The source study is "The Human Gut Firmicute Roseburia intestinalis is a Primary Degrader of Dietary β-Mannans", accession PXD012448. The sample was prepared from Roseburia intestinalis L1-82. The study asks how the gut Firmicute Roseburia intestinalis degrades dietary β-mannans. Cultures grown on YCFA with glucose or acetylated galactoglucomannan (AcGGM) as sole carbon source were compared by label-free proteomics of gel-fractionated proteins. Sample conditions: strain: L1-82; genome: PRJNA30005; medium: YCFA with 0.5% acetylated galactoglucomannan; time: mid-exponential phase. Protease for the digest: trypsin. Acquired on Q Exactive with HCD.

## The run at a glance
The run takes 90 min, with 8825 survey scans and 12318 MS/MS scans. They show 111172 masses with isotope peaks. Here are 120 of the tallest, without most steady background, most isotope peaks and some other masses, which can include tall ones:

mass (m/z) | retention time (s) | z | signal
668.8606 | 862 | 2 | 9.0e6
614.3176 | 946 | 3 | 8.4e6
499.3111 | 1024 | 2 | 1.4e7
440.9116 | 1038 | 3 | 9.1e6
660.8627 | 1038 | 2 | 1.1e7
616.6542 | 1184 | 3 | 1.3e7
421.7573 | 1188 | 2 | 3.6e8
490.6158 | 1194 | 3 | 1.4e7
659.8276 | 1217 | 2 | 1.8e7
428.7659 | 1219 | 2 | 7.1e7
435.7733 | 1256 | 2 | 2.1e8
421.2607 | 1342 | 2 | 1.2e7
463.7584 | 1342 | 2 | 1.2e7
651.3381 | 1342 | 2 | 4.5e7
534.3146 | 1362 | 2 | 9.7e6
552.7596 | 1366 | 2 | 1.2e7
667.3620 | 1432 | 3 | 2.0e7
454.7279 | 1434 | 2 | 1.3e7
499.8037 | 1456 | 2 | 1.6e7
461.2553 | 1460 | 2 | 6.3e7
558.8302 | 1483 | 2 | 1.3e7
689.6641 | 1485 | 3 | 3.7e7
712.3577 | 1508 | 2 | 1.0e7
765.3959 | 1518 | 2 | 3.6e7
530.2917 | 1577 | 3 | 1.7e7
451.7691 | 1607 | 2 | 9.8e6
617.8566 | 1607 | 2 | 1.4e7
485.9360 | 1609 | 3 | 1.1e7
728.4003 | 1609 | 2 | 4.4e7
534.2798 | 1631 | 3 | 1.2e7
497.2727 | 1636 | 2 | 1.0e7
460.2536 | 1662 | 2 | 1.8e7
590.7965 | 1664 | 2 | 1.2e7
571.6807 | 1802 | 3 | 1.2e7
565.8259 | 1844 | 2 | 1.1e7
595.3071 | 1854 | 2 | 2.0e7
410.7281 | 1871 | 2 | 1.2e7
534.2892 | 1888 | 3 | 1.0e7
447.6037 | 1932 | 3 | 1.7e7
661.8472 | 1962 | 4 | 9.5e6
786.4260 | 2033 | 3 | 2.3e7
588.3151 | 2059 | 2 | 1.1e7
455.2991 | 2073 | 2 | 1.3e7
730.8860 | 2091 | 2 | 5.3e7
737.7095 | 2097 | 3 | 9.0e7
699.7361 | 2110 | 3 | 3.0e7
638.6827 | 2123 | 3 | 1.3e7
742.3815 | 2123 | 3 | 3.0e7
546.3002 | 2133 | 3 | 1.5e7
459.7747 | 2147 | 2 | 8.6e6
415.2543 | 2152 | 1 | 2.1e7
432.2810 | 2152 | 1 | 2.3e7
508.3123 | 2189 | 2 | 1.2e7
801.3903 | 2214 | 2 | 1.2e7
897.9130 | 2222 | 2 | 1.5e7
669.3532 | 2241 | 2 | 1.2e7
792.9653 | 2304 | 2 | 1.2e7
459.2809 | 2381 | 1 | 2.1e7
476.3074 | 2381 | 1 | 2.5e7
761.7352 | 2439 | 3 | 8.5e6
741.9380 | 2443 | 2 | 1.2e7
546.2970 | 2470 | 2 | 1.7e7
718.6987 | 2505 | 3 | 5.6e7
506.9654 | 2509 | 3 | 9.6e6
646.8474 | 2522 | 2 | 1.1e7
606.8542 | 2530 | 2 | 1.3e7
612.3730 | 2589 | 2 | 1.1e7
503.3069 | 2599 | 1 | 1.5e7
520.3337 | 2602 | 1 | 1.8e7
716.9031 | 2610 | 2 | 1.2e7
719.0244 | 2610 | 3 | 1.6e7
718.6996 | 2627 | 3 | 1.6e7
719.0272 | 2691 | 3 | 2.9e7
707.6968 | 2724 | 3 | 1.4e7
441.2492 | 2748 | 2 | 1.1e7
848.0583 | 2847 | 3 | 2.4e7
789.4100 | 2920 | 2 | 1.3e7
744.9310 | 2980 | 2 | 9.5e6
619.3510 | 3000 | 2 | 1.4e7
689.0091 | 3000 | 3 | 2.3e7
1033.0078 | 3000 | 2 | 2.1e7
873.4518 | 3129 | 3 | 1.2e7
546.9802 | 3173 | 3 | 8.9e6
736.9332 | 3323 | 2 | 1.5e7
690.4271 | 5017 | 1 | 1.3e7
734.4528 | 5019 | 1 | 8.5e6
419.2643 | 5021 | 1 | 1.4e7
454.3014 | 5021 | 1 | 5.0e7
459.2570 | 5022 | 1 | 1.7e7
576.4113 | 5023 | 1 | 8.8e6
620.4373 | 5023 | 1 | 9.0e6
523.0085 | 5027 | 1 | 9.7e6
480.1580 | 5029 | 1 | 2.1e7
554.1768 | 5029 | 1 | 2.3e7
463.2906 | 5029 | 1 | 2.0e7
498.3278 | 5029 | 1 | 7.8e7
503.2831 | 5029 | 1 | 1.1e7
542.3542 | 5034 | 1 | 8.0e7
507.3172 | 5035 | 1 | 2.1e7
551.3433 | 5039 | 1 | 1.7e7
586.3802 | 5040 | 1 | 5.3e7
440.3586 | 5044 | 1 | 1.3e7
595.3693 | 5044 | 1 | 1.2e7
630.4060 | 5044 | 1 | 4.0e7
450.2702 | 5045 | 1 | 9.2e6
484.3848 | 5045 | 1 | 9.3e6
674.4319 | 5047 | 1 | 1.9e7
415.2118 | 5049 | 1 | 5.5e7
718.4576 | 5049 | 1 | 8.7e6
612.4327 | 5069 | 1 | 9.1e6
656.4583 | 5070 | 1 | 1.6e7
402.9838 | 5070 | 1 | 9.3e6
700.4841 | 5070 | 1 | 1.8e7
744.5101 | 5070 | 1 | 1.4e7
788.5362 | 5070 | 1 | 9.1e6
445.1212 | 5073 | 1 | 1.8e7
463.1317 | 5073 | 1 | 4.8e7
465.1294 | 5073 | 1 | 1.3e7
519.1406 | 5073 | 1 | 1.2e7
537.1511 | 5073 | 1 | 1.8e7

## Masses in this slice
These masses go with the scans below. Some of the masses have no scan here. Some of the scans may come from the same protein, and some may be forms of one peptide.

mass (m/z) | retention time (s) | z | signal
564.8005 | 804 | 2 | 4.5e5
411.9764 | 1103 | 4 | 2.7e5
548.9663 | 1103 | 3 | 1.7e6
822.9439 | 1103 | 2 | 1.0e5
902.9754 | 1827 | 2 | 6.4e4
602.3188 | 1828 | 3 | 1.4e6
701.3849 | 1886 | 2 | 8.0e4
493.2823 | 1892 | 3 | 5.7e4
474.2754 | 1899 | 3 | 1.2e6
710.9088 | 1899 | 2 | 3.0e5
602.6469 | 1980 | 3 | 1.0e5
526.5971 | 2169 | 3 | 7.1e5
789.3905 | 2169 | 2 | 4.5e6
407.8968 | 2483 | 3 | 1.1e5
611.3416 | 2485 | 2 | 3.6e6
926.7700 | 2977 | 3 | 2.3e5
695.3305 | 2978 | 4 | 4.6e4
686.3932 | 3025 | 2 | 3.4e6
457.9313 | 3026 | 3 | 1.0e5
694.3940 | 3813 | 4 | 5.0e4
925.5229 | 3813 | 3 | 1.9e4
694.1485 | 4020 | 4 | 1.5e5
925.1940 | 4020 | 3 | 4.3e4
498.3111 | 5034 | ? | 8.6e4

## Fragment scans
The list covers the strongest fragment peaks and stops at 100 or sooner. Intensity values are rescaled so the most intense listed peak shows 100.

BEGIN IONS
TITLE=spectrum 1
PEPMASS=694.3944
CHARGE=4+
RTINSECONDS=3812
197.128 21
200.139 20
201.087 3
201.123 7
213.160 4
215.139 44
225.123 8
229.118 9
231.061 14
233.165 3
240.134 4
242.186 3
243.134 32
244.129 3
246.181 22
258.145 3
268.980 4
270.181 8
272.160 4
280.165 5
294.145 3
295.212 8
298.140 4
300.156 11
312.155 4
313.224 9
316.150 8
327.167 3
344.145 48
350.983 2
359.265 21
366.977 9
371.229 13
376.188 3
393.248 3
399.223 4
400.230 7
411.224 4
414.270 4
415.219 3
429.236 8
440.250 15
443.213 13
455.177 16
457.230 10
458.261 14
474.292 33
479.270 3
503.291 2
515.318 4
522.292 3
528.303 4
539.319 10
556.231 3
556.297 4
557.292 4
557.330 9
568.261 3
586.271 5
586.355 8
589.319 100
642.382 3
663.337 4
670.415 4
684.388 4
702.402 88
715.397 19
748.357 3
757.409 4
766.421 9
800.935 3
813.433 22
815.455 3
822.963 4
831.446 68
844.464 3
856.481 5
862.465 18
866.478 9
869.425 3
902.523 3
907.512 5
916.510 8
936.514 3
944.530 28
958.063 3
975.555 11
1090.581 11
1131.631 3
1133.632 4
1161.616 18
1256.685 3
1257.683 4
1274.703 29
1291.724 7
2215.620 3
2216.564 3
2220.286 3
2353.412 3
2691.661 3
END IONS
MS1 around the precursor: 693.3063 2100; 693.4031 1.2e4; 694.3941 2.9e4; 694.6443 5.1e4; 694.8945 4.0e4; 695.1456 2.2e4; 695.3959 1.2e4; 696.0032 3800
Putative peptide: AKLTTAEFIDAIKELSVLELN(+0.98)DLVK [confident]
From: Large ribosomal subunit protein bL12 (rplL, C7G6S2)
Fragment matches:
589.319,y5
702.402,y6
831.446,y7
344.145,internal LN(+0.98)D
215.139,internal LT
474.292,y4
243.134,internal EL
1274.703,b12
944.530,y8
813.433,y7-H2O
246.181,y2
197.128,internal LT-H2O
359.265,y3
200.139,b2
715.397,b7
1161.616,b11
862.465,b8
231.061,internal N(+0.98)D
458.261,internal KELS
371.229,internal IKE
443.213,internal N(+0.98)DLV
300.156,internal IDA
1090.581,b10
975.555,b9
457.230,internal LN(+0.98)DL
313.224,b3
229.118,internal ID
766.421,b14++
866.478,b16++
429.236,internal ELSV
586.355,b6
225.123,internal EL-H2O
295.212,b3-H2O
201.123,internal LS
515.318,b5
240.134,internal KE-H2O
822.963,b15++
414.270,b4
213.160,internal VL
684.388,y6-H2O
1257.683,b12-H2O isotope
757.409,b14-H2O++
242.186,internal KL
376.188,internal FID
258.145,internal KE
479.270,b9-H2O++
201.087,internal AE
1256.685,b12-H2O

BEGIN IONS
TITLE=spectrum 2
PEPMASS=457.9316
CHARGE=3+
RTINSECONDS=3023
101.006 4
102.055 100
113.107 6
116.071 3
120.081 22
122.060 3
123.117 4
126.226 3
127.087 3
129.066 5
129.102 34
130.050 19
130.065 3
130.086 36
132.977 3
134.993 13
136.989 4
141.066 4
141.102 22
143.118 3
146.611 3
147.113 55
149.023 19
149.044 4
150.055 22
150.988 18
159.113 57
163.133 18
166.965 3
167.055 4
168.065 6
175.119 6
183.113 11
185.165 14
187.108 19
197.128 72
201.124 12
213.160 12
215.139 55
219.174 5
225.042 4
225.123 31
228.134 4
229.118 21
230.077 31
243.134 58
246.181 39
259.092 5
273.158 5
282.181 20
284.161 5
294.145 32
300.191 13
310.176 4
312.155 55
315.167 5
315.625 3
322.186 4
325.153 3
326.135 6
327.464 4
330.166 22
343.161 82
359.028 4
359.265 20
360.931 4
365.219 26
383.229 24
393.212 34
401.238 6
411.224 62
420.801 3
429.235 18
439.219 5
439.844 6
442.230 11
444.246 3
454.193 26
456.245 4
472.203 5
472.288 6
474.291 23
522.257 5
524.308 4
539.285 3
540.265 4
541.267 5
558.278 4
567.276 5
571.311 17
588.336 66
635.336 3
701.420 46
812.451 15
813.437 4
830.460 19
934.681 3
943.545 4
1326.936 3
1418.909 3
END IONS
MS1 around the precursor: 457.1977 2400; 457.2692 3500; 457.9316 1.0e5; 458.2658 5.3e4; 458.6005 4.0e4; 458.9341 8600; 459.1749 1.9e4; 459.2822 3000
Relative to scan 1, this peptide measures about 1402.78 Da lighter. Shared peaks include scan 1's y2, y3 and y4.
Putative peptide: ELSVLELNDLVK [confident]
From: Large ribosomal subunit protein bL12 (rplL, C7G6S2)
Fragment matches:
102.055,a1
343.161,internal LND
588.336,y5
411.224,b4-H2O
243.134,b2
159.113,internal SV-CO
312.155,b3-H2O
147.113,y1
215.139,a2
701.420,y6
246.181,y2
130.086,y1-NH3
129.102,y1-H2O
225.123,b2-H2O
230.077,internal ND
474.291,y4
330.166,b3
229.118,internal DL
282.181,internal LSV-H2O
359.265,y3
830.460,y7
187.108,internal SV
429.235,b4
571.311,y5-NH3
812.451,y7-H2O
185.165,internal VL-CO
300.191,internal LSV
201.124,internal LS
213.160,internal VL
442.230,internal NDLV
183.113,internal LS-H2O
401.238,a4
472.203,internal ELND
524.308,b5-H2O
813.437,y7-NH3
456.245,internal LNDL
943.545,y8
228.134,internal LN

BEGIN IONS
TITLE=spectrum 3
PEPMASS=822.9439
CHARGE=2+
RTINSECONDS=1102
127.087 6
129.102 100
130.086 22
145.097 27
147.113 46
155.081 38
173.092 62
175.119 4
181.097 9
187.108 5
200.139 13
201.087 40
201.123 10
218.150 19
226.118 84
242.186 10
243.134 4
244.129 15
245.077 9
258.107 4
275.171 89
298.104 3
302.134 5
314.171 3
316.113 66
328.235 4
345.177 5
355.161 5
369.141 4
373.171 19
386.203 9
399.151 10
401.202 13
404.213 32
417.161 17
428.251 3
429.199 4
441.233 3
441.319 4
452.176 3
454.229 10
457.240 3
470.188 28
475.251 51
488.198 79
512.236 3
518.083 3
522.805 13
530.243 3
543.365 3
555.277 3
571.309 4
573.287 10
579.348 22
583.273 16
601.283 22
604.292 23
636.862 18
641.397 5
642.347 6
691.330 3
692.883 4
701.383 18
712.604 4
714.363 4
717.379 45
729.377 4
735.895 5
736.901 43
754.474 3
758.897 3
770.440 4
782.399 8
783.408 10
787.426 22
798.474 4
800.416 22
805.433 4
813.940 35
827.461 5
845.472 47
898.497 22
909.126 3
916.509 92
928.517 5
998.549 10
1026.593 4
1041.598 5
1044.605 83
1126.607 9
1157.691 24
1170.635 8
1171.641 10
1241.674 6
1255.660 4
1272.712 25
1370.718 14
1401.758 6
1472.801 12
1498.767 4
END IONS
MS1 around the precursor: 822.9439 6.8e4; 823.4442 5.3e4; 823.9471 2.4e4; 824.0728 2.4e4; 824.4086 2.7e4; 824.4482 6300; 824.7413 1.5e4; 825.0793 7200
Putative peptide: ATAEDIKAKLEAEGAK [confident]
From: Large ribosomal subunit protein bL12 (rplL, C7G6S2)
Fragment matches:
129.102,y1-H2O
916.509,y9
275.171,y3
226.118,b3-H2O
1044.605,y10
488.198,b5
316.113,internal AED
173.092,b2
475.251,y5
845.472,y8
147.113,y1
717.379,y7
736.901,y14++
201.087,internal AE
155.081,b2-H2O
813.940,parent-H2O++
404.213,y4
470.188,b5-H2O
145.097,a2
1272.712,y12
1157.691,y11
604.292,y6
579.348,y11++
130.086,y1-NH3
601.283,b6
800.416,b8
898.497,y9-H2O
787.426,y15++
218.150,y2
373.171,b4
636.862,y12++
701.383,y13++
417.161,internal TAED
583.273,b6-H2O
244.129,b3
1370.718,b13
522.805,y10++
200.139,y2-H2O
1472.801,y14
573.287,a6
242.186,internal IK
1171.641,b11 isotope
201.123,y2-NH3
245.077,internal ED
386.203,y4-H2O
1170.635,b11
782.399,b8-H2O
1401.758,y13
1241.674,b12
1041.598,b10
827.461,y8-H2O
928.517,b9
302.134,internal TAE
345.177,a4
355.161,b4-H2O
1026.593,y10-H2O
429.199,internal AEDI
243.134,internal LE
1498.767,b15
441.319,internal IKAK
258.107,internal AEG
328.235,internal KAK
729.377,b7
314.171,internal LEA
457.240,y5-H2O
298.104,internal AED-H2O
428.251,internal DIKA

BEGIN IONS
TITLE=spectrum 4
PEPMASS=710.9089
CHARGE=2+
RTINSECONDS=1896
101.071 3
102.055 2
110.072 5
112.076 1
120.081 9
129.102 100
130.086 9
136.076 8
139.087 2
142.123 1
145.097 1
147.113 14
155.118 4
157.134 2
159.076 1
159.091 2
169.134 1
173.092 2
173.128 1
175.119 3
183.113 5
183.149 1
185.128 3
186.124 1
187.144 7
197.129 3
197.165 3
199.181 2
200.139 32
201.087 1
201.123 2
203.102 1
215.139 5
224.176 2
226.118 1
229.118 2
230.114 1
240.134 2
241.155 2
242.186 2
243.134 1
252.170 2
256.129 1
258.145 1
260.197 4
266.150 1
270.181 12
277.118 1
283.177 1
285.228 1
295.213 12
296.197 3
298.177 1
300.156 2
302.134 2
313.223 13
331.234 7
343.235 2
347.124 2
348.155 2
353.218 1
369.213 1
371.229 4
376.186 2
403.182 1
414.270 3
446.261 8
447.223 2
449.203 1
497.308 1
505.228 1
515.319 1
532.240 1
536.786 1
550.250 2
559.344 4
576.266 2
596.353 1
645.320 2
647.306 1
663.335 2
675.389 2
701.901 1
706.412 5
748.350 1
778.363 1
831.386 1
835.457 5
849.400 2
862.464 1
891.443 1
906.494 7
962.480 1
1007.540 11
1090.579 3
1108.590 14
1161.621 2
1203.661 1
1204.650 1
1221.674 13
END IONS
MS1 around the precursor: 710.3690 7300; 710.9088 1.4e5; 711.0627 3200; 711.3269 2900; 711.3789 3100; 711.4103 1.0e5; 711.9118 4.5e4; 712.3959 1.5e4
Compared with scan 1, the neutral mass is about 1353.75 Da lighter. Shared peaks include scan 1's b2, b3, b4, b5, b8, b10 and b11.
Putative peptide: AKLTTAEFIDAIK [confident]
From: Large ribosomal subunit protein bL12 (rplL, C7G6S2)
Fragment matches:
129.102,y1-H2O
200.139,b2
1108.590,y10
147.113,y1
313.223,b3
1221.674,y11
295.213,b3-H2O
1007.540,y9
130.086,y1-NH3
120.081,imm F
446.261,y4
331.234,y3
906.494,y8
187.144,internal LT-CO
215.139,internal LT
706.412,y6
183.113,b2-NH3
835.457,y7
260.197,y2
559.344,y5
1090.579,b10
296.197,b3-NH3
185.128,internal AI
197.129,internal LT-H2O
414.270,b4
102.055,imm E
675.389,y12++
201.123,internal ID-CO
1161.621,b11
343.235,internal KLT
300.156,internal IDA
447.223,internal FIDA
229.118,internal ID
157.134,internal AI-CO
348.155,internal AEF
376.186,internal FID
302.134,internal TAE
173.092,internal TA
242.186,y2-H2O
403.182,internal TTAE
1203.661,y11-H2O
701.901,parent-H2O++
201.087,internal AE
449.203,internal TAEF
203.102,internal TT
862.464,b8
497.308,b5-H2O
536.786,b10-H2O++
145.097,internal TA-CO
285.228,a3
1204.650,y11-NH3
515.319,b5
505.228,internal EFID
277.118,internal EF

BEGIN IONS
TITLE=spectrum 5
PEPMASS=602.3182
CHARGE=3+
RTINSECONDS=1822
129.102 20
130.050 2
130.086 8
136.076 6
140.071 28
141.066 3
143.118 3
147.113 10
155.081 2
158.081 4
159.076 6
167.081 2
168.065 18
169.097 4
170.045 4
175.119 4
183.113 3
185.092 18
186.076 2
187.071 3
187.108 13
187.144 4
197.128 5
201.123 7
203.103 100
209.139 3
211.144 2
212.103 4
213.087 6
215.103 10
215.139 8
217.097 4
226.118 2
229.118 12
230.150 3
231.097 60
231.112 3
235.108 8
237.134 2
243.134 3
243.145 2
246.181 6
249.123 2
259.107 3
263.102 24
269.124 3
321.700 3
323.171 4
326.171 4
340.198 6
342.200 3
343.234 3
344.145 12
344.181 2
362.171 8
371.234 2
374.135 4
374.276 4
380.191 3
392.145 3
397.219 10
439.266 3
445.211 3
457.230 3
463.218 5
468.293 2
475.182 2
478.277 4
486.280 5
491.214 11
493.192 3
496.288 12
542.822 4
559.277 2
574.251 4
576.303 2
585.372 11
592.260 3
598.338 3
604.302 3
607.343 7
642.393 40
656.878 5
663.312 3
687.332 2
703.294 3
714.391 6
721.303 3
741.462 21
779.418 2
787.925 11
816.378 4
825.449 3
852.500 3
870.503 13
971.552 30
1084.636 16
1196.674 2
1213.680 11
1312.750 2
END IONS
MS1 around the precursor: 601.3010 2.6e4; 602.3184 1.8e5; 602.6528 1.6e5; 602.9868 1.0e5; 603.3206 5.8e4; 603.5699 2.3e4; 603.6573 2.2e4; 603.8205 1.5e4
Putative peptide: TEFDVELTEVGPNKVK [confident]
From: Large ribosomal subunit protein bL12 (rplL, C7G6S2)
Fragment matches:
203.103,a2
231.097,b2
642.393,y6
971.552,y9
263.102,internal FD
741.462,y7
129.102,y1-H2O
1084.636,y10
870.503,y8
187.108,internal DV-CO
229.118,internal VE
344.145,internal DVE
491.214,internal EFDV
585.372,y5
1213.680,y11
787.925,y14++
147.113,y1
215.103,internal DV
397.219,internal GPNK
362.171,internal FDV
130.086,y1-NH3
215.139,internal LT
235.108,internal FD-CO
201.123,internal VE-CO
607.343,y11++
714.391,y13++
340.198,internal PNK
213.087,b2-H2O
246.181,y2
656.878,y12++
197.128,internal LT-H2O
486.280,y9++
542.822,y10++
187.144,internal LT-CO
374.135,internal EFD-H2O
326.171,internal ELT-H2O
816.378,b7-H2O
574.251,b5-H2O
212.103,internal PN
374.276,y3
269.124,internal GPN
439.266,internal PNKV
592.260,b5
852.500,y8-H2O
392.145,internal EFD
493.192,b4
243.134,internal EL
342.200,internal VEL
321.700,y6++
703.294,b6-H2O
598.338,y11-H2O++
721.303,b6
457.230,internal DVEL
1312.750,y12
155.081,internal GP
243.145,internal NK
475.182,b4-H2O
371.234,y7++
344.181,internal ELT
779.418,y14-NH3++

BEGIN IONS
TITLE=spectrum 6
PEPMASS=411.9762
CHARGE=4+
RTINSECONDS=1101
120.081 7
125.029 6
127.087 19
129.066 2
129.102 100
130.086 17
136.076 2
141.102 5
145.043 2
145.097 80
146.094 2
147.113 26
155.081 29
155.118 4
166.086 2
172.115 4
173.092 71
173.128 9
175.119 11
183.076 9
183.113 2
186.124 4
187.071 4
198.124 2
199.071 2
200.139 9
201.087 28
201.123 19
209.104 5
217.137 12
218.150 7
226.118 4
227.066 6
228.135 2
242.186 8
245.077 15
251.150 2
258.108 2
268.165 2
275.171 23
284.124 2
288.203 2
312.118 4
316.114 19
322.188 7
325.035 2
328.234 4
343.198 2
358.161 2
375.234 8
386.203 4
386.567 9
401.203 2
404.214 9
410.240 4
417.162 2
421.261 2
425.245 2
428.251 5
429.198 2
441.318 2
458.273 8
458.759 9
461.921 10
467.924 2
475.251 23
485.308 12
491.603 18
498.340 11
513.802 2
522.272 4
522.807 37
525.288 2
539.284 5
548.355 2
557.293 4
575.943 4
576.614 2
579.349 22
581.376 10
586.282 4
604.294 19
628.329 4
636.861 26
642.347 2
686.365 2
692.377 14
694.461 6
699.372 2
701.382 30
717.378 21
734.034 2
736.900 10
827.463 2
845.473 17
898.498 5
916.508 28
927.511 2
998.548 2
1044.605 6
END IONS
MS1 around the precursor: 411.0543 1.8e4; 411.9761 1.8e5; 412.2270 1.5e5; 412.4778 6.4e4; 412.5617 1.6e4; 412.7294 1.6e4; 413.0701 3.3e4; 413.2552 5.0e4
Same neutral mass as scan 3, in a different charge state and at about the same time. Shared peaks include scan 3's y8, y9, y10, y10++, y11++, y12++, y13++ and y14++.
Putative peptide: ATAEDIKAKLEAEGAK [confident]
From: Large ribosomal subunit protein bL12 (rplL, C7G6S2)
Fragment matches:
129.102,y1-H2O
145.097,a2
173.092,b2
522.807,y10++
701.382,y13++
155.081,b2-H2O
916.508,y9
201.087,internal AE
636.861,y12++
147.113,y1
475.251,y5
275.171,y3
579.349,y11++
717.378,y7
316.114,internal AED
604.294,y6
201.123,y2-NH3
491.603,y14+++
130.086,y1-NH3
845.473,y8
245.077,internal ED
692.377,y13-H2O++
736.900,y14++
183.076,internal AE-H2O
458.759,y9++
404.214,y4
386.567,y11+++
200.139,y2-H2O
242.186,internal IK
218.150,y2
1044.605,y10
227.066,internal ED-H2O
898.498,y9-H2O
428.251,internal DIKA
328.234,internal KAK
586.282,y6-H2O
187.071,internal EG
226.118,b3-H2O
386.203,y4-H2O
441.318,internal IKAK
258.108,internal AEG
467.924,y13+++
525.288,y15+++
699.372,y7-H2O
827.463,y8-H2O
358.161,internal EDI
513.802,y10-H2O++
129.066,internal GA
417.162,internal TAED
429.198,internal AEDI

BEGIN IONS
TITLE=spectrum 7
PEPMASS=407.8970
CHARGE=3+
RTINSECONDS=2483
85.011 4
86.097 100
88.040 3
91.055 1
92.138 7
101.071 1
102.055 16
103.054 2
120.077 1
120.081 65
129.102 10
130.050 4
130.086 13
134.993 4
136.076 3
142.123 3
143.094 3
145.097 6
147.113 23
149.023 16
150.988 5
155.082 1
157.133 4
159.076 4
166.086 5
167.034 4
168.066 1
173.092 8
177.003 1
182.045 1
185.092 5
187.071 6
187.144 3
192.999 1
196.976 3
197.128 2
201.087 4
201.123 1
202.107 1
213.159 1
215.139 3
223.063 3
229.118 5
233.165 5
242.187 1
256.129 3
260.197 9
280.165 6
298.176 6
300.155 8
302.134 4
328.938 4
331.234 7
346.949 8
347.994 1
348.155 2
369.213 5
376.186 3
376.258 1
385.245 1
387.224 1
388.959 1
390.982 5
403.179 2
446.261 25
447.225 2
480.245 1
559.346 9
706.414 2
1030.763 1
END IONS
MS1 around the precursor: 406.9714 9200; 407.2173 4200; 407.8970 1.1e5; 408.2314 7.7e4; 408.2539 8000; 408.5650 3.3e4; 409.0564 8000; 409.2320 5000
Relative to scan 4, the neutral mass is about 199.13 Da lighter. The peaks in common include that scan's y1, y2, y3, y4, y5 and y6. Shifted by that mass: scan 4's b4 to 215.139 (b2 here).
Putative peptide: LTTAEFIDAIK [confident]
From: Large ribosomal subunit protein bL12 (rplL, C7G6S2)
Fragment matches:
86.097,imm L/I
120.081,imm F
446.261,y4
147.113,y1
102.055,imm E
130.086,y1-NH3
129.102,y1-H2O
260.197,y2
559.346,y5
173.092,internal TA
300.155,internal IDA
331.234,y3
298.176,b3-H2O
145.097,internal TA-CO
187.071,internal DA
369.213,b4-H2O
229.118,internal ID
302.134,internal TAE
159.076,internal DA-CO
201.087,internal AE
187.144,a2
215.139,b2
88.040,imm D
376.186,internal FID
403.179,internal TTAE
706.414,y6
197.128,b2-H2O
447.225,internal FIDA
348.155,internal AEF
387.224,b4
201.123,internal ID-CO
155.082,internal TA-H2O
242.187,y2-H2O

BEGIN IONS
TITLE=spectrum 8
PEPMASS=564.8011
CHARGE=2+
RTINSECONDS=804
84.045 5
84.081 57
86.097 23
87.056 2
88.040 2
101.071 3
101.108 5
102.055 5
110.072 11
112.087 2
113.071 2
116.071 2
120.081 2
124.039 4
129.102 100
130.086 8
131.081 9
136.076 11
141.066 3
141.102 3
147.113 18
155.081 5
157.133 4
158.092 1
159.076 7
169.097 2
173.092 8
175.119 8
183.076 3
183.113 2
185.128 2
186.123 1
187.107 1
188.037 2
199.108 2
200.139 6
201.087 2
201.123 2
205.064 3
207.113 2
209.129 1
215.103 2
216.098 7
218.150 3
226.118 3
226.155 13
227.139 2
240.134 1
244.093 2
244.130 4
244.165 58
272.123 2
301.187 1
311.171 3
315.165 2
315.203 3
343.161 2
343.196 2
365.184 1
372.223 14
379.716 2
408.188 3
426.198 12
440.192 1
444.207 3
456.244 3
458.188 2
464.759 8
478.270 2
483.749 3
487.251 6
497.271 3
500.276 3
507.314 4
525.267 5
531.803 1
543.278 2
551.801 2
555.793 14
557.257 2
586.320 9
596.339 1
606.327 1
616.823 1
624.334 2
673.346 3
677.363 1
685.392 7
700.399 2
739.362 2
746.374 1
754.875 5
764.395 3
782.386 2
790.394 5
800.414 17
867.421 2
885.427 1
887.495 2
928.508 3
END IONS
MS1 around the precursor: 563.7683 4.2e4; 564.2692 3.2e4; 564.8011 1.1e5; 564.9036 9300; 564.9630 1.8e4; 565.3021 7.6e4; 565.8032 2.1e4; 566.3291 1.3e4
Putative peptide: EAKDVVDGAPK [confident]
From: Large ribosomal subunit protein bL12 (rplL, C7G6S2)
Fragment matches:
129.102,y1-H2O
244.165,y2
84.081,imm K-NH3
147.113,y1
800.414,y8
372.223,y4
555.793,parent-H2O++
226.155,y2-H2O
426.198,b4-H2O
586.320,y6
130.086,y1-NH3
464.759,y9++
173.092,a2
685.392,y7
487.251,y5
102.055,a1
84.045,imm E-H2O
101.108,imm K
525.267,b5-H2O
244.130,y5++
456.244,y9-NH3++
500.276,y10++
311.171,b3-H2O
928.508,y9
183.076,b2-H2O
444.207,b4
226.118,internal GAP
315.203,y3
543.278,b5
201.087,b2
272.123,internal VDG
343.161,internal VDGA
867.421,b9-H2O
624.334,b6-H2O
739.362,b7-H2O
315.165,internal AKD
343.196,y7++
88.040,imm D
244.093,internal DGA
227.139,y2-NH3
301.187,a3
885.427,b9

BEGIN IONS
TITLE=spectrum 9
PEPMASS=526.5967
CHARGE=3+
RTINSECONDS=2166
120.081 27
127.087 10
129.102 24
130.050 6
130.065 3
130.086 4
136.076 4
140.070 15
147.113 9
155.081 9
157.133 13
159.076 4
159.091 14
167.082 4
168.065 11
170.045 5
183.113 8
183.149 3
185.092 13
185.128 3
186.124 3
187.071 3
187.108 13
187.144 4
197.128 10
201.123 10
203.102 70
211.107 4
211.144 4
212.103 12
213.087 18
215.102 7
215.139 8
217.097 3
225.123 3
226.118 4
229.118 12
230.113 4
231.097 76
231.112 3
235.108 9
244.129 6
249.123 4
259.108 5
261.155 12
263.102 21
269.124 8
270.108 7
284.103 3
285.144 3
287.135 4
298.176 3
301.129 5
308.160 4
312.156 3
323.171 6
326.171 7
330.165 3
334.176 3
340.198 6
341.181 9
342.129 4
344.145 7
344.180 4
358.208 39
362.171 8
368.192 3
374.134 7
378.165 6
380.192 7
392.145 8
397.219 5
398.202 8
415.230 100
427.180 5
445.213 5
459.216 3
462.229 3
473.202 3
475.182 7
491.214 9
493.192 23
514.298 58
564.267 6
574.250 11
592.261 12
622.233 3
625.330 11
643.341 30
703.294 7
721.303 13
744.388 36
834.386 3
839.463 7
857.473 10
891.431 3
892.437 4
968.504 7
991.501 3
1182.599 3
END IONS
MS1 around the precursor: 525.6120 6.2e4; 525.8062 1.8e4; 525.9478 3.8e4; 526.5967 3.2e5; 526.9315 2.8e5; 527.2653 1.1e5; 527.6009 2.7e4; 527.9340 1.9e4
Relative to scan 5, this peptide measures about 227.16 Da lighter. Recurring here: scan 5's b2, b4, b5, b6 and y1. Shifted by that mass: scan 5's y5 to 358.208 (y3 here), y6 to 415.230 (y4 here), y7 to 514.298 (y5 here), y8 to 643.341 (y6 here), y9 to 744.388 (y7 here).
Putative peptide: TEFDVELTEVGPNK [confident]
From: Large ribosomal subunit protein bL12 (rplL, C7G6S2)
Fragment matches:
415.230,y4
231.097,b2
203.102,a2
514.298,y5
358.208,y3
744.388,y7
643.341,y6
120.081,imm F
129.102,y1-H2O
493.192,b4
263.102,internal FD
213.087,b2-H2O
187.108,internal DV-CO
721.303,b6
212.103,internal PN
229.118,internal VE
261.155,y2
592.261,b5
625.330,y6-H2O
574.250,b5-H2O
197.128,internal LT-H2O
201.123,internal VE-CO
857.473,y8
127.087,internal GP-CO
341.181,y3-NH3
155.081,internal GP
235.108,internal FD-CO
491.214,internal EFDV
147.113,y1
215.139,internal LT
362.171,internal FDV
269.124,internal GPN
398.202,y4-NH3
392.145,internal EFD
326.171,internal ELT-H2O
344.145,internal DVE
215.102,internal DV
374.134,internal EFD-H2O
475.182,b4-H2O
968.504,y9-H2O
839.463,y8-H2O
703.294,b6-H2O
564.267,a5
244.129,y2-NH3
378.165,b3
340.198,y3-H2O
397.219,y4-H2O
187.144,internal LT-CO
130.086,y1-NH3
211.107,internal VE-H2O
344.180,internal ELT
312.156,internal TEV-H2O
834.386,b7
330.165,internal TEV
368.192,internal VGPN
1182.599,y11-H2O

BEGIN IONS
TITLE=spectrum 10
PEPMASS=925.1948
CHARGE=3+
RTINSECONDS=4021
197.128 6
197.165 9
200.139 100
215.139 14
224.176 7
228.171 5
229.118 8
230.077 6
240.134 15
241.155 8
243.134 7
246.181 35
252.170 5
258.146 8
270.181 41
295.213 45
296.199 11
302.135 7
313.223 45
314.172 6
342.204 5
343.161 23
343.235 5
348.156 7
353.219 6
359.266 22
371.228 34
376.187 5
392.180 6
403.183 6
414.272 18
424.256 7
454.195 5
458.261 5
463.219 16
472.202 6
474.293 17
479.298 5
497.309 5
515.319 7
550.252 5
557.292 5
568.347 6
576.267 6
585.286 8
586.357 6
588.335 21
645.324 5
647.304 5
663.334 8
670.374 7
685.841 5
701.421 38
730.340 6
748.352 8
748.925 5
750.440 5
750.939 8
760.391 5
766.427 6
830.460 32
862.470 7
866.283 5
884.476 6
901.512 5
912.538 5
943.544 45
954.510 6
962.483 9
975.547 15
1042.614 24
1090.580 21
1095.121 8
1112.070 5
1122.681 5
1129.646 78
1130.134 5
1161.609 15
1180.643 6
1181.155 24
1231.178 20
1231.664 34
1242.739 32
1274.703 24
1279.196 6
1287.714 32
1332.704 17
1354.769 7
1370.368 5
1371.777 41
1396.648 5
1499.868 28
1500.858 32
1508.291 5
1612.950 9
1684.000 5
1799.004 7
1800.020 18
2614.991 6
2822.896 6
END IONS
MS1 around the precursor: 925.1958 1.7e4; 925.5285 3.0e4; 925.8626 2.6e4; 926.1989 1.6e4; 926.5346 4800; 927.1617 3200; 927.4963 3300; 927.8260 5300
Relative to scan 1, the neutral mass is about 0.99 Da lighter. Shared peaks include scan 1's b9, b10, b11, b12, b14++, y2, y3 and y4. Shifted by that mass: that scan's y5 to 588.335, y6 to 701.421, y7 to 830.460, y8 to 943.544.
Putative peptide: AKLTTAEFIDAIKELSVLELNDLVK [confident]
From: Large ribosomal subunit protein bL12 (rplL, C7G6S2)
Fragment matches:
200.139,b2
1129.646,y10
295.213,b3-H2O
313.223,b3
943.544,y8
1371.777,y12
701.421,y6
246.181,y2
371.228,internal IKE
1500.858,y13 isotope
830.460,y7
1242.739,y11
1287.714,y23++
1499.868,y13
1274.703,b12
1042.614,y9
343.161,internal LND
359.266,y3
588.335,y5
1090.580,b10
1231.178,y22++
414.272,b4
474.293,y4
240.134,internal KE-H2O
1161.609,b11
975.547,b9
215.139,internal LT
296.199,b3-NH3
1612.950,y14
258.146,internal KE
750.939,y13++ isotope
229.118,internal ID
515.319,b5
302.135,internal TAE
243.134,internal EL
1799.004,y16
348.156,internal AEF
862.470,b8
403.183,internal TTAE
766.427,b14++
197.128,internal LT-H2O
230.077,internal ND
586.357,b6
568.347,b6-H2O
1180.643,y21++
1279.196,y23-NH3++
353.219,internal IKE-H2O
472.202,internal ELND
1130.134,y20++
1684.000,y15
376.187,internal FID
343.235,internal KLT
750.440,y13++
458.261,internal KELS
901.512,y24+++
342.204,y6-H2O++
228.171,y2-H2O
497.309,b5-H2O

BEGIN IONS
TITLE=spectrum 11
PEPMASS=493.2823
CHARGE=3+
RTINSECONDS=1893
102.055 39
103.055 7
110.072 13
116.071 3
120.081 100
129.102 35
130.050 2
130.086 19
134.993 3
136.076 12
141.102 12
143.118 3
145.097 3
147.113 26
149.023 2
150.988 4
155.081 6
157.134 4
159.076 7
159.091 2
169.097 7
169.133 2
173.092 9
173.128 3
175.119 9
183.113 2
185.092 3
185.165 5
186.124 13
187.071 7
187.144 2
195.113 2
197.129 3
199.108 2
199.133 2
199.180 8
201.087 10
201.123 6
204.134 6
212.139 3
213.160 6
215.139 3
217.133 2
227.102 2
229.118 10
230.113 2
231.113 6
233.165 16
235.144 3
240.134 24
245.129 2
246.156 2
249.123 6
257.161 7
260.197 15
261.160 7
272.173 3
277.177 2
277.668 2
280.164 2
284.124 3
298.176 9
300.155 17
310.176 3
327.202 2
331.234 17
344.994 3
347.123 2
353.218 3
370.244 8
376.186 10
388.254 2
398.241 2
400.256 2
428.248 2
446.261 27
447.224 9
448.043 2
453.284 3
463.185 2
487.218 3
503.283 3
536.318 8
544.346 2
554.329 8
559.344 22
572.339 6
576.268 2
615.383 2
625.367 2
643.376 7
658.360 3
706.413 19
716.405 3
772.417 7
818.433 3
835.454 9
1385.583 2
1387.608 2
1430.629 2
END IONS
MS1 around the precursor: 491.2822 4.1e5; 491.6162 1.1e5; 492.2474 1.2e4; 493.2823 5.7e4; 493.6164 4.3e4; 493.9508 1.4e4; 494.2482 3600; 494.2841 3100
Putative peptide: (+57.02)-AKLTTAEFIDAIK [possible]; or AK(+57.02)LTTAEFIDAIK [unlikely]
The site of the modification is ambiguous.
From: Large ribosomal subunit protein bL12 (rplL, C7G6S2), if the peptide is right
Fragment matches for the first candidate:
120.081,b2-H2O++
102.055,imm E
129.102,y1-H2O
446.261,y4
147.113,y1
240.134,b2-NH3
559.344,y5
706.413,y6
130.086,y1-NH3
331.234,y3
300.155,internal IDA
233.165,internal FI-CO
260.197,y2
201.087,internal AE
376.186,internal FID
229.118,internal ID
447.224,internal FIDA
173.092,internal TA
835.454,y7
370.244,b3
554.329,b5-H2O
643.376,b6
159.076,internal DA-CO
772.417,b7
187.071,internal DA
257.161,b2
261.160,internal FI
201.123,internal ID-CO
572.339,b5
155.081,internal TA-H2O
215.139,internal LT
453.284,b4-H2O
353.218,b3-NH3
197.129,internal LT-H2O
145.097,internal TA-CO
818.433,y7-NH3
625.367,b6-H2O
428.248,y4-H2O
615.383,a6
187.144,internal LT-CO
544.346,a5
277.668,b5-H2O++

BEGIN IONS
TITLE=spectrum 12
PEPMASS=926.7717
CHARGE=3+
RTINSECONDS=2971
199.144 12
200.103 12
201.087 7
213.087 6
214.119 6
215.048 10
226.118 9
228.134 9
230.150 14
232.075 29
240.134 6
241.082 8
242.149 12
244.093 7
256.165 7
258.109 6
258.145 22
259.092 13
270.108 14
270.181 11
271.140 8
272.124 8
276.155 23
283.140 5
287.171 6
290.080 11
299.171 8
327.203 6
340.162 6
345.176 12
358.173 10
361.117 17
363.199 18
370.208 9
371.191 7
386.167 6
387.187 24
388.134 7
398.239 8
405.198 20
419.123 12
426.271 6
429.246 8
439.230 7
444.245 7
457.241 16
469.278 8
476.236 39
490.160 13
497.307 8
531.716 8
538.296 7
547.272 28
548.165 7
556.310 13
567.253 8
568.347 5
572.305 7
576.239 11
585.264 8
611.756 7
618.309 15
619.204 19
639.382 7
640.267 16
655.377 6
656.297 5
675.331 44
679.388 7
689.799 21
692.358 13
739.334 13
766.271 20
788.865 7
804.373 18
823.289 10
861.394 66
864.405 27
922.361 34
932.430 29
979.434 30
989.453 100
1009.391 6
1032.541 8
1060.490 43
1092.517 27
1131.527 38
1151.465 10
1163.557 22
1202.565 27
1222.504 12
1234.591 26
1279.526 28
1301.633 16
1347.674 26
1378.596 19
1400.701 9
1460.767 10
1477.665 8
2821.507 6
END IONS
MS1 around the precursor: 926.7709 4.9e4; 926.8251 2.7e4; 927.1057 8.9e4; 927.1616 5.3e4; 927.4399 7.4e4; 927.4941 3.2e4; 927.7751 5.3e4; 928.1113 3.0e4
Putative peptide: AC(+57.02)EEEFGVSAAAGVVVAAAGAGEGAAAEEK [confident]
From: Large ribosomal subunit protein bL12 (rplL, C7G6S2)
Fragment matches:
989.453,y11
861.394,y9
675.331,y7
1060.490,y12
476.236,y4
1131.527,y13
922.361,b8
232.075,b2
932.430,y10
1279.526,b13
547.272,y5
1202.565,y14
387.187,y3-H2O
276.155,y2
258.145,y2-H2O
766.271,b6
405.198,y3
1378.596,b14
619.204,b5
804.373,y8
361.117,b3
1301.633,y15
618.309,y6
259.092,internal EE
490.160,b4
1222.504,b12
242.149,internal VAA
199.144,internal VV
200.103,internal AAG
419.123,internal C(+57.02)EE
290.080,internal C(+57.02)E
270.181,internal VVA
1151.465,b11
823.289,b7
1400.701,y16
228.134,internal AGV
271.140,internal AAAG
241.082,internal EE-H2O
299.171,internal AAGV
1477.665,b15
272.124,internal AAE
201.087,internal AE
388.134,internal EEE
256.165,internal GVV
548.165,internal C(+57.02)EEE
244.093,internal GEG
258.109,internal AGE
1009.391,b9
327.203,internal AGVV
214.119,internal AAA

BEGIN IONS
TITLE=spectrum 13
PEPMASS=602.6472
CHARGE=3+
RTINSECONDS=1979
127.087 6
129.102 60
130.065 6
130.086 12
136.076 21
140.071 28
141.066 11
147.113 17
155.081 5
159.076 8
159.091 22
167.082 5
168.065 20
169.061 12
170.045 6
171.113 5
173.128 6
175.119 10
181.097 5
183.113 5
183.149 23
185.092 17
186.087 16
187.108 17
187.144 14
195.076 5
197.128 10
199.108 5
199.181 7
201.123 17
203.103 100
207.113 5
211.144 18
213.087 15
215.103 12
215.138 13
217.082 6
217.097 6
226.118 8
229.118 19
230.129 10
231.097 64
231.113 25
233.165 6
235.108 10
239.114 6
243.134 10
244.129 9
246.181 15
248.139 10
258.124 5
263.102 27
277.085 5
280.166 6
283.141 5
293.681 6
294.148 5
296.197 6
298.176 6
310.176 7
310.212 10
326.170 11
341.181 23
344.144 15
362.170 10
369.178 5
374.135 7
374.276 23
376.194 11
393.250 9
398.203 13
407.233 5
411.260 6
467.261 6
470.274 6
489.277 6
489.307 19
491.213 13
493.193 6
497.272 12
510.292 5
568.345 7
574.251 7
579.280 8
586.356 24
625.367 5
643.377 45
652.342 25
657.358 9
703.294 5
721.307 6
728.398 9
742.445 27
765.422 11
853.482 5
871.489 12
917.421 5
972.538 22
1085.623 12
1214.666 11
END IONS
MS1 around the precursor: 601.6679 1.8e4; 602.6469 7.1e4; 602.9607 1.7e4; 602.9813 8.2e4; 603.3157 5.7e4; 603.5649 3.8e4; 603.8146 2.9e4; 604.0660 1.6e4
Relative to scan 5, the neutral mass is about 0.99 Da heavier. Recurring here: that scan's b2, b4, b6, y1, y2 and y3. Shifted by that mass: scan 5's y5 to 586.356, y6 to 643.377, y7 to 742.445, y8 to 871.489, y9 to 972.538.
Putative peptide: TEFDVELTEVGPN(+0.98)KVK [confident]
From: Large ribosomal subunit protein bL12 (rplL, C7G6S2)
Fragment matches:
203.103,a2
231.097,b2
129.102,y1-H2O
643.377,y6
742.445,y7
586.356,y5
374.276,y3
341.181,internal PN(+0.98)K
972.538,y9
489.307,y4
147.113,y1
213.087,b2-H2O
344.144,internal DVE
246.181,y2
398.203,internal GPN(+0.98)K
491.213,internal EFDV
1085.623,y10
871.489,y8
130.086,y1-NH3
1214.666,y11
362.170,internal FDV
574.251,b5-H2O
493.193,b4
721.307,b6
293.681,y5++
917.421,b8-H2O
853.482,y8-H2O
369.178,internal VGPN(+0.98)
703.294,b6-H2O

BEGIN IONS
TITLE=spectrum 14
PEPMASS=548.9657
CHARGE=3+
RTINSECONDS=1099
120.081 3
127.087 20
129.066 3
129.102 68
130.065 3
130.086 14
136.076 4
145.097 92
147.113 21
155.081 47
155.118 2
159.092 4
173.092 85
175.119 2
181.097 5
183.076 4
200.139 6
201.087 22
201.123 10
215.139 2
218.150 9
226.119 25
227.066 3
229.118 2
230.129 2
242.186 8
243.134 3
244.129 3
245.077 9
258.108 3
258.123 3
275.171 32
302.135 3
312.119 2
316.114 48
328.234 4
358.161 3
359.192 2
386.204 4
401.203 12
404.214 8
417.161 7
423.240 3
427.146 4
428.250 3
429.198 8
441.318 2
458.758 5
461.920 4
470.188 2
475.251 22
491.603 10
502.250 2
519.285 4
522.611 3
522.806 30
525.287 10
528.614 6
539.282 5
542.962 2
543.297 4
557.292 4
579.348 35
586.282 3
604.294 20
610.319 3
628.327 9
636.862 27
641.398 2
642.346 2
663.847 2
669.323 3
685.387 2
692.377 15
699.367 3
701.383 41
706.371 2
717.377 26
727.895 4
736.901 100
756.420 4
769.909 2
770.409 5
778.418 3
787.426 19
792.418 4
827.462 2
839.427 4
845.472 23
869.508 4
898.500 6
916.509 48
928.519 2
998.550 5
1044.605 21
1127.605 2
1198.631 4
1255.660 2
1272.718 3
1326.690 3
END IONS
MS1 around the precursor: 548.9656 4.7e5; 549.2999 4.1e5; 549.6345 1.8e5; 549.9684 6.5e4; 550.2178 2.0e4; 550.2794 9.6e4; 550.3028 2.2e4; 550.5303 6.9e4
The same neutral mass as scan 6, in a different charge state and at about the same time. The peaks in common include scan 6's y10, y10++, y11++, y12++, y13++, y14++, y14+++ and y15+++.
Putative peptide: ATAEDIKAKLEAEGAK [confident]
From: Large ribosomal subunit protein bL12 (rplL, C7G6S2)
Fragment matches:
736.901,y14++
145.097,a2
173.092,b2
129.102,y1-H2O
316.114,internal AED
916.509,y9
155.081,b2-H2O
701.383,y13++
579.348,y11++
275.171,y3
522.806,y10++
636.862,y12++
717.377,y7
226.119,b3-H2O
845.472,y8
201.087,internal AE
475.251,y5
147.113,y1
1044.605,y10
604.294,y6
787.426,y15++
692.377,y13-H2O++
130.086,y1-NH3
525.287,y15+++
491.603,y14+++
201.123,y2-NH3
245.077,internal ED
218.150,y2
242.186,internal IK
404.214,y4
429.198,internal AEDI
417.161,internal TAED
898.500,y9-H2O
200.139,y2-H2O
458.758,y9++
328.234,internal KAK
543.297,parent-H2O+++ isotope
727.895,y14-H2O++
183.076,internal AE-H2O
386.204,y4-H2O
258.108,internal AEG
243.134,internal LE
129.066,internal GA
699.367,y7-H2O
227.066,internal ED-H2O
302.135,internal TAE
428.250,internal DIKA
778.418,y15-H2O++
423.240,y8++
586.282,y6-H2O
244.129,b3
1272.718,y12
358.161,internal EDI
827.462,y8-H2O
441.318,internal IKAK
470.188,b5-H2O
542.962,parent-H2O+++
229.118,internal DI
215.139,internal LE-CO
359.192,y7++

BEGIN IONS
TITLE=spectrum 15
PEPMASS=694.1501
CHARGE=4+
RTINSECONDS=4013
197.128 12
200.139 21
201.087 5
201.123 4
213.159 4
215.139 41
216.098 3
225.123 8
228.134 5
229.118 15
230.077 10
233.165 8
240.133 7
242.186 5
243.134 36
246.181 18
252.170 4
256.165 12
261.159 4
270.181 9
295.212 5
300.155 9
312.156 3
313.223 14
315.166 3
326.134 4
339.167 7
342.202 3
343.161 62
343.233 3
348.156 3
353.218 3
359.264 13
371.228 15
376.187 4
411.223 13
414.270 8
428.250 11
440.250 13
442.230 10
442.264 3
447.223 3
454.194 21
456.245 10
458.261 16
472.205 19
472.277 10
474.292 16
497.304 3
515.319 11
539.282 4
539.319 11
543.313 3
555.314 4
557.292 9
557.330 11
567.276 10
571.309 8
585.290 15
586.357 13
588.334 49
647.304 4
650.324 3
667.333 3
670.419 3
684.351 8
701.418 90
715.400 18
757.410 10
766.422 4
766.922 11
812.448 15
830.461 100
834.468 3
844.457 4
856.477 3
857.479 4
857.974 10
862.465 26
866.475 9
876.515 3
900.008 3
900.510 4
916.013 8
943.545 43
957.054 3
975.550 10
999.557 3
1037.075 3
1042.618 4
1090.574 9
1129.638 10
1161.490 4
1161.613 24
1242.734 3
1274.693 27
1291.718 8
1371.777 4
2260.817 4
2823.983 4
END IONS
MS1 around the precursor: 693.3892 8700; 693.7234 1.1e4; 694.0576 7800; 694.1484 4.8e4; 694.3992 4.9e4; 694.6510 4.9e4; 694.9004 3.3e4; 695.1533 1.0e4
Same neutral mass as scan 10, at another charge and at about the same time. The peaks in common include that scan's y5, y6, y7, y8, y9, y10, y11 and y12.
Putative peptide: AKLTTAEFIDAIKELSVLELNDLVK [confident]
From: Large ribosomal subunit protein bL12 (rplL, C7G6S2)
Fragment matches:
830.461,y7
701.418,y6
343.161,internal LND
588.334,y5
943.545,y8
215.139,internal LT
243.134,internal EL
1274.693,b12
862.465,b8
1161.613,b11
200.139,b2
472.205,internal ELND
246.181,y2
715.400,b7
474.292,y4
458.261,internal KELS
371.228,internal IKE
812.448,y7-H2O
229.118,internal ID
313.223,b3
586.357,b6
359.264,y3
197.128,internal LT-H2O
515.319,b5
428.250,internal DAIK
456.245,internal LNDL
757.410,b14-H2O++
975.550,b9
230.077,internal ND
1129.638,y10
472.277,y8++
442.230,internal NDLV
300.155,internal IDA
1090.574,b10
866.475,b16++
225.123,internal EL-H2O
916.013,b17++
233.165,internal FI-CO
414.270,b4
571.309,y5-NH3
242.186,internal KL
295.212,b3-H2O
228.134,internal LN
201.087,internal AE
213.159,internal VL
857.479,b16-H2O++
900.510,y16++ isotope
766.422,b14++
261.159,internal FI
201.123,internal LS
1042.618,y9
844.457,b8-H2O
376.187,internal FID
1371.777,y12
343.233,internal KLT
447.223,internal FIDA
497.304,b5-H2O
442.264,internal AIKE
1037.075,b19++
900.008,y16++
342.202,internal VLE
834.468,a8
353.218,internal IKE-H2O
1242.734,y11
348.156,internal AEF

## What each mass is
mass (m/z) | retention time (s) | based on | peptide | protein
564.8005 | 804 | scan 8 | EAKDVVDGAPK | rplL
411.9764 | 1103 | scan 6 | ATAEDIKAKLEAEGAK | rplL
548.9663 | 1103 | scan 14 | ATAEDIKAKLEAEGAK | rplL
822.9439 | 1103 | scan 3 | ATAEDIKAKLEAEGAK | rplL
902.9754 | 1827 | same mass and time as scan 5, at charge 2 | TEFDVELTEVGPNKVK | rplL
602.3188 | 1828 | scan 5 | TEFDVELTEVGPNKVK | rplL
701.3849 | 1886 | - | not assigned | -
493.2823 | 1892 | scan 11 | (+57.02)-AKLTTAEFIDAIK (only a guess) | rplL, if the peptide is right
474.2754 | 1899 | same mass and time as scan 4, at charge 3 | AKLTTAEFIDAIK | rplL
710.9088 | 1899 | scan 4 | AKLTTAEFIDAIK | rplL
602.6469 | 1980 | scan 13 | TEFDVELTEVGPN(+0.98)KVK | rplL
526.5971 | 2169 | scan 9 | TEFDVELTEVGPNK | rplL
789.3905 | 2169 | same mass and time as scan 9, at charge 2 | TEFDVELTEVGPNK | rplL
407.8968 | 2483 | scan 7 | LTTAEFIDAIK | rplL
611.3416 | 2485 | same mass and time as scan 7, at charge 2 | LTTAEFIDAIK | rplL
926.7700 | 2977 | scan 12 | AC(+57.02)EEEFGVSAAAGVVVAAAGAGEGAAAEEK | rplL
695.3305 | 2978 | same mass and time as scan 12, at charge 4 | AC(+57.02)EEEFGVSAAAGVVVAAAGAGEGAAAEEK | rplL
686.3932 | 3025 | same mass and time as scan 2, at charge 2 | ELSVLELNDLVK | rplL
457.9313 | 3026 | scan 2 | ELSVLELNDLVK | rplL
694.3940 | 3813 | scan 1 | AKLTTAEFIDAIKELSVLELN(+0.98)DLVK | rplL
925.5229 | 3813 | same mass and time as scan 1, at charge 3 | AKLTTAEFIDAIKELSVLELN(+0.98)DLVK | rplL
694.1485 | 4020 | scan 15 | AKLTTAEFIDAIKELSVLELNDLVK | rplL
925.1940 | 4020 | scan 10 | AKLTTAEFIDAIKELSVLELNDLVK | rplL
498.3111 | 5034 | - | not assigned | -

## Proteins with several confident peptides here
- Scans 1, 2, 3, 4, 5, 6, 7, 8, 9, 10, 12, 13, 14 and 15: 9 peptides of Large ribosomal subunit protein bL12 (rplL, C7G6S2). These scans cover residues 2-72, 87-97 and 106-121 of its 125 residues. Scan 11 may belong here too.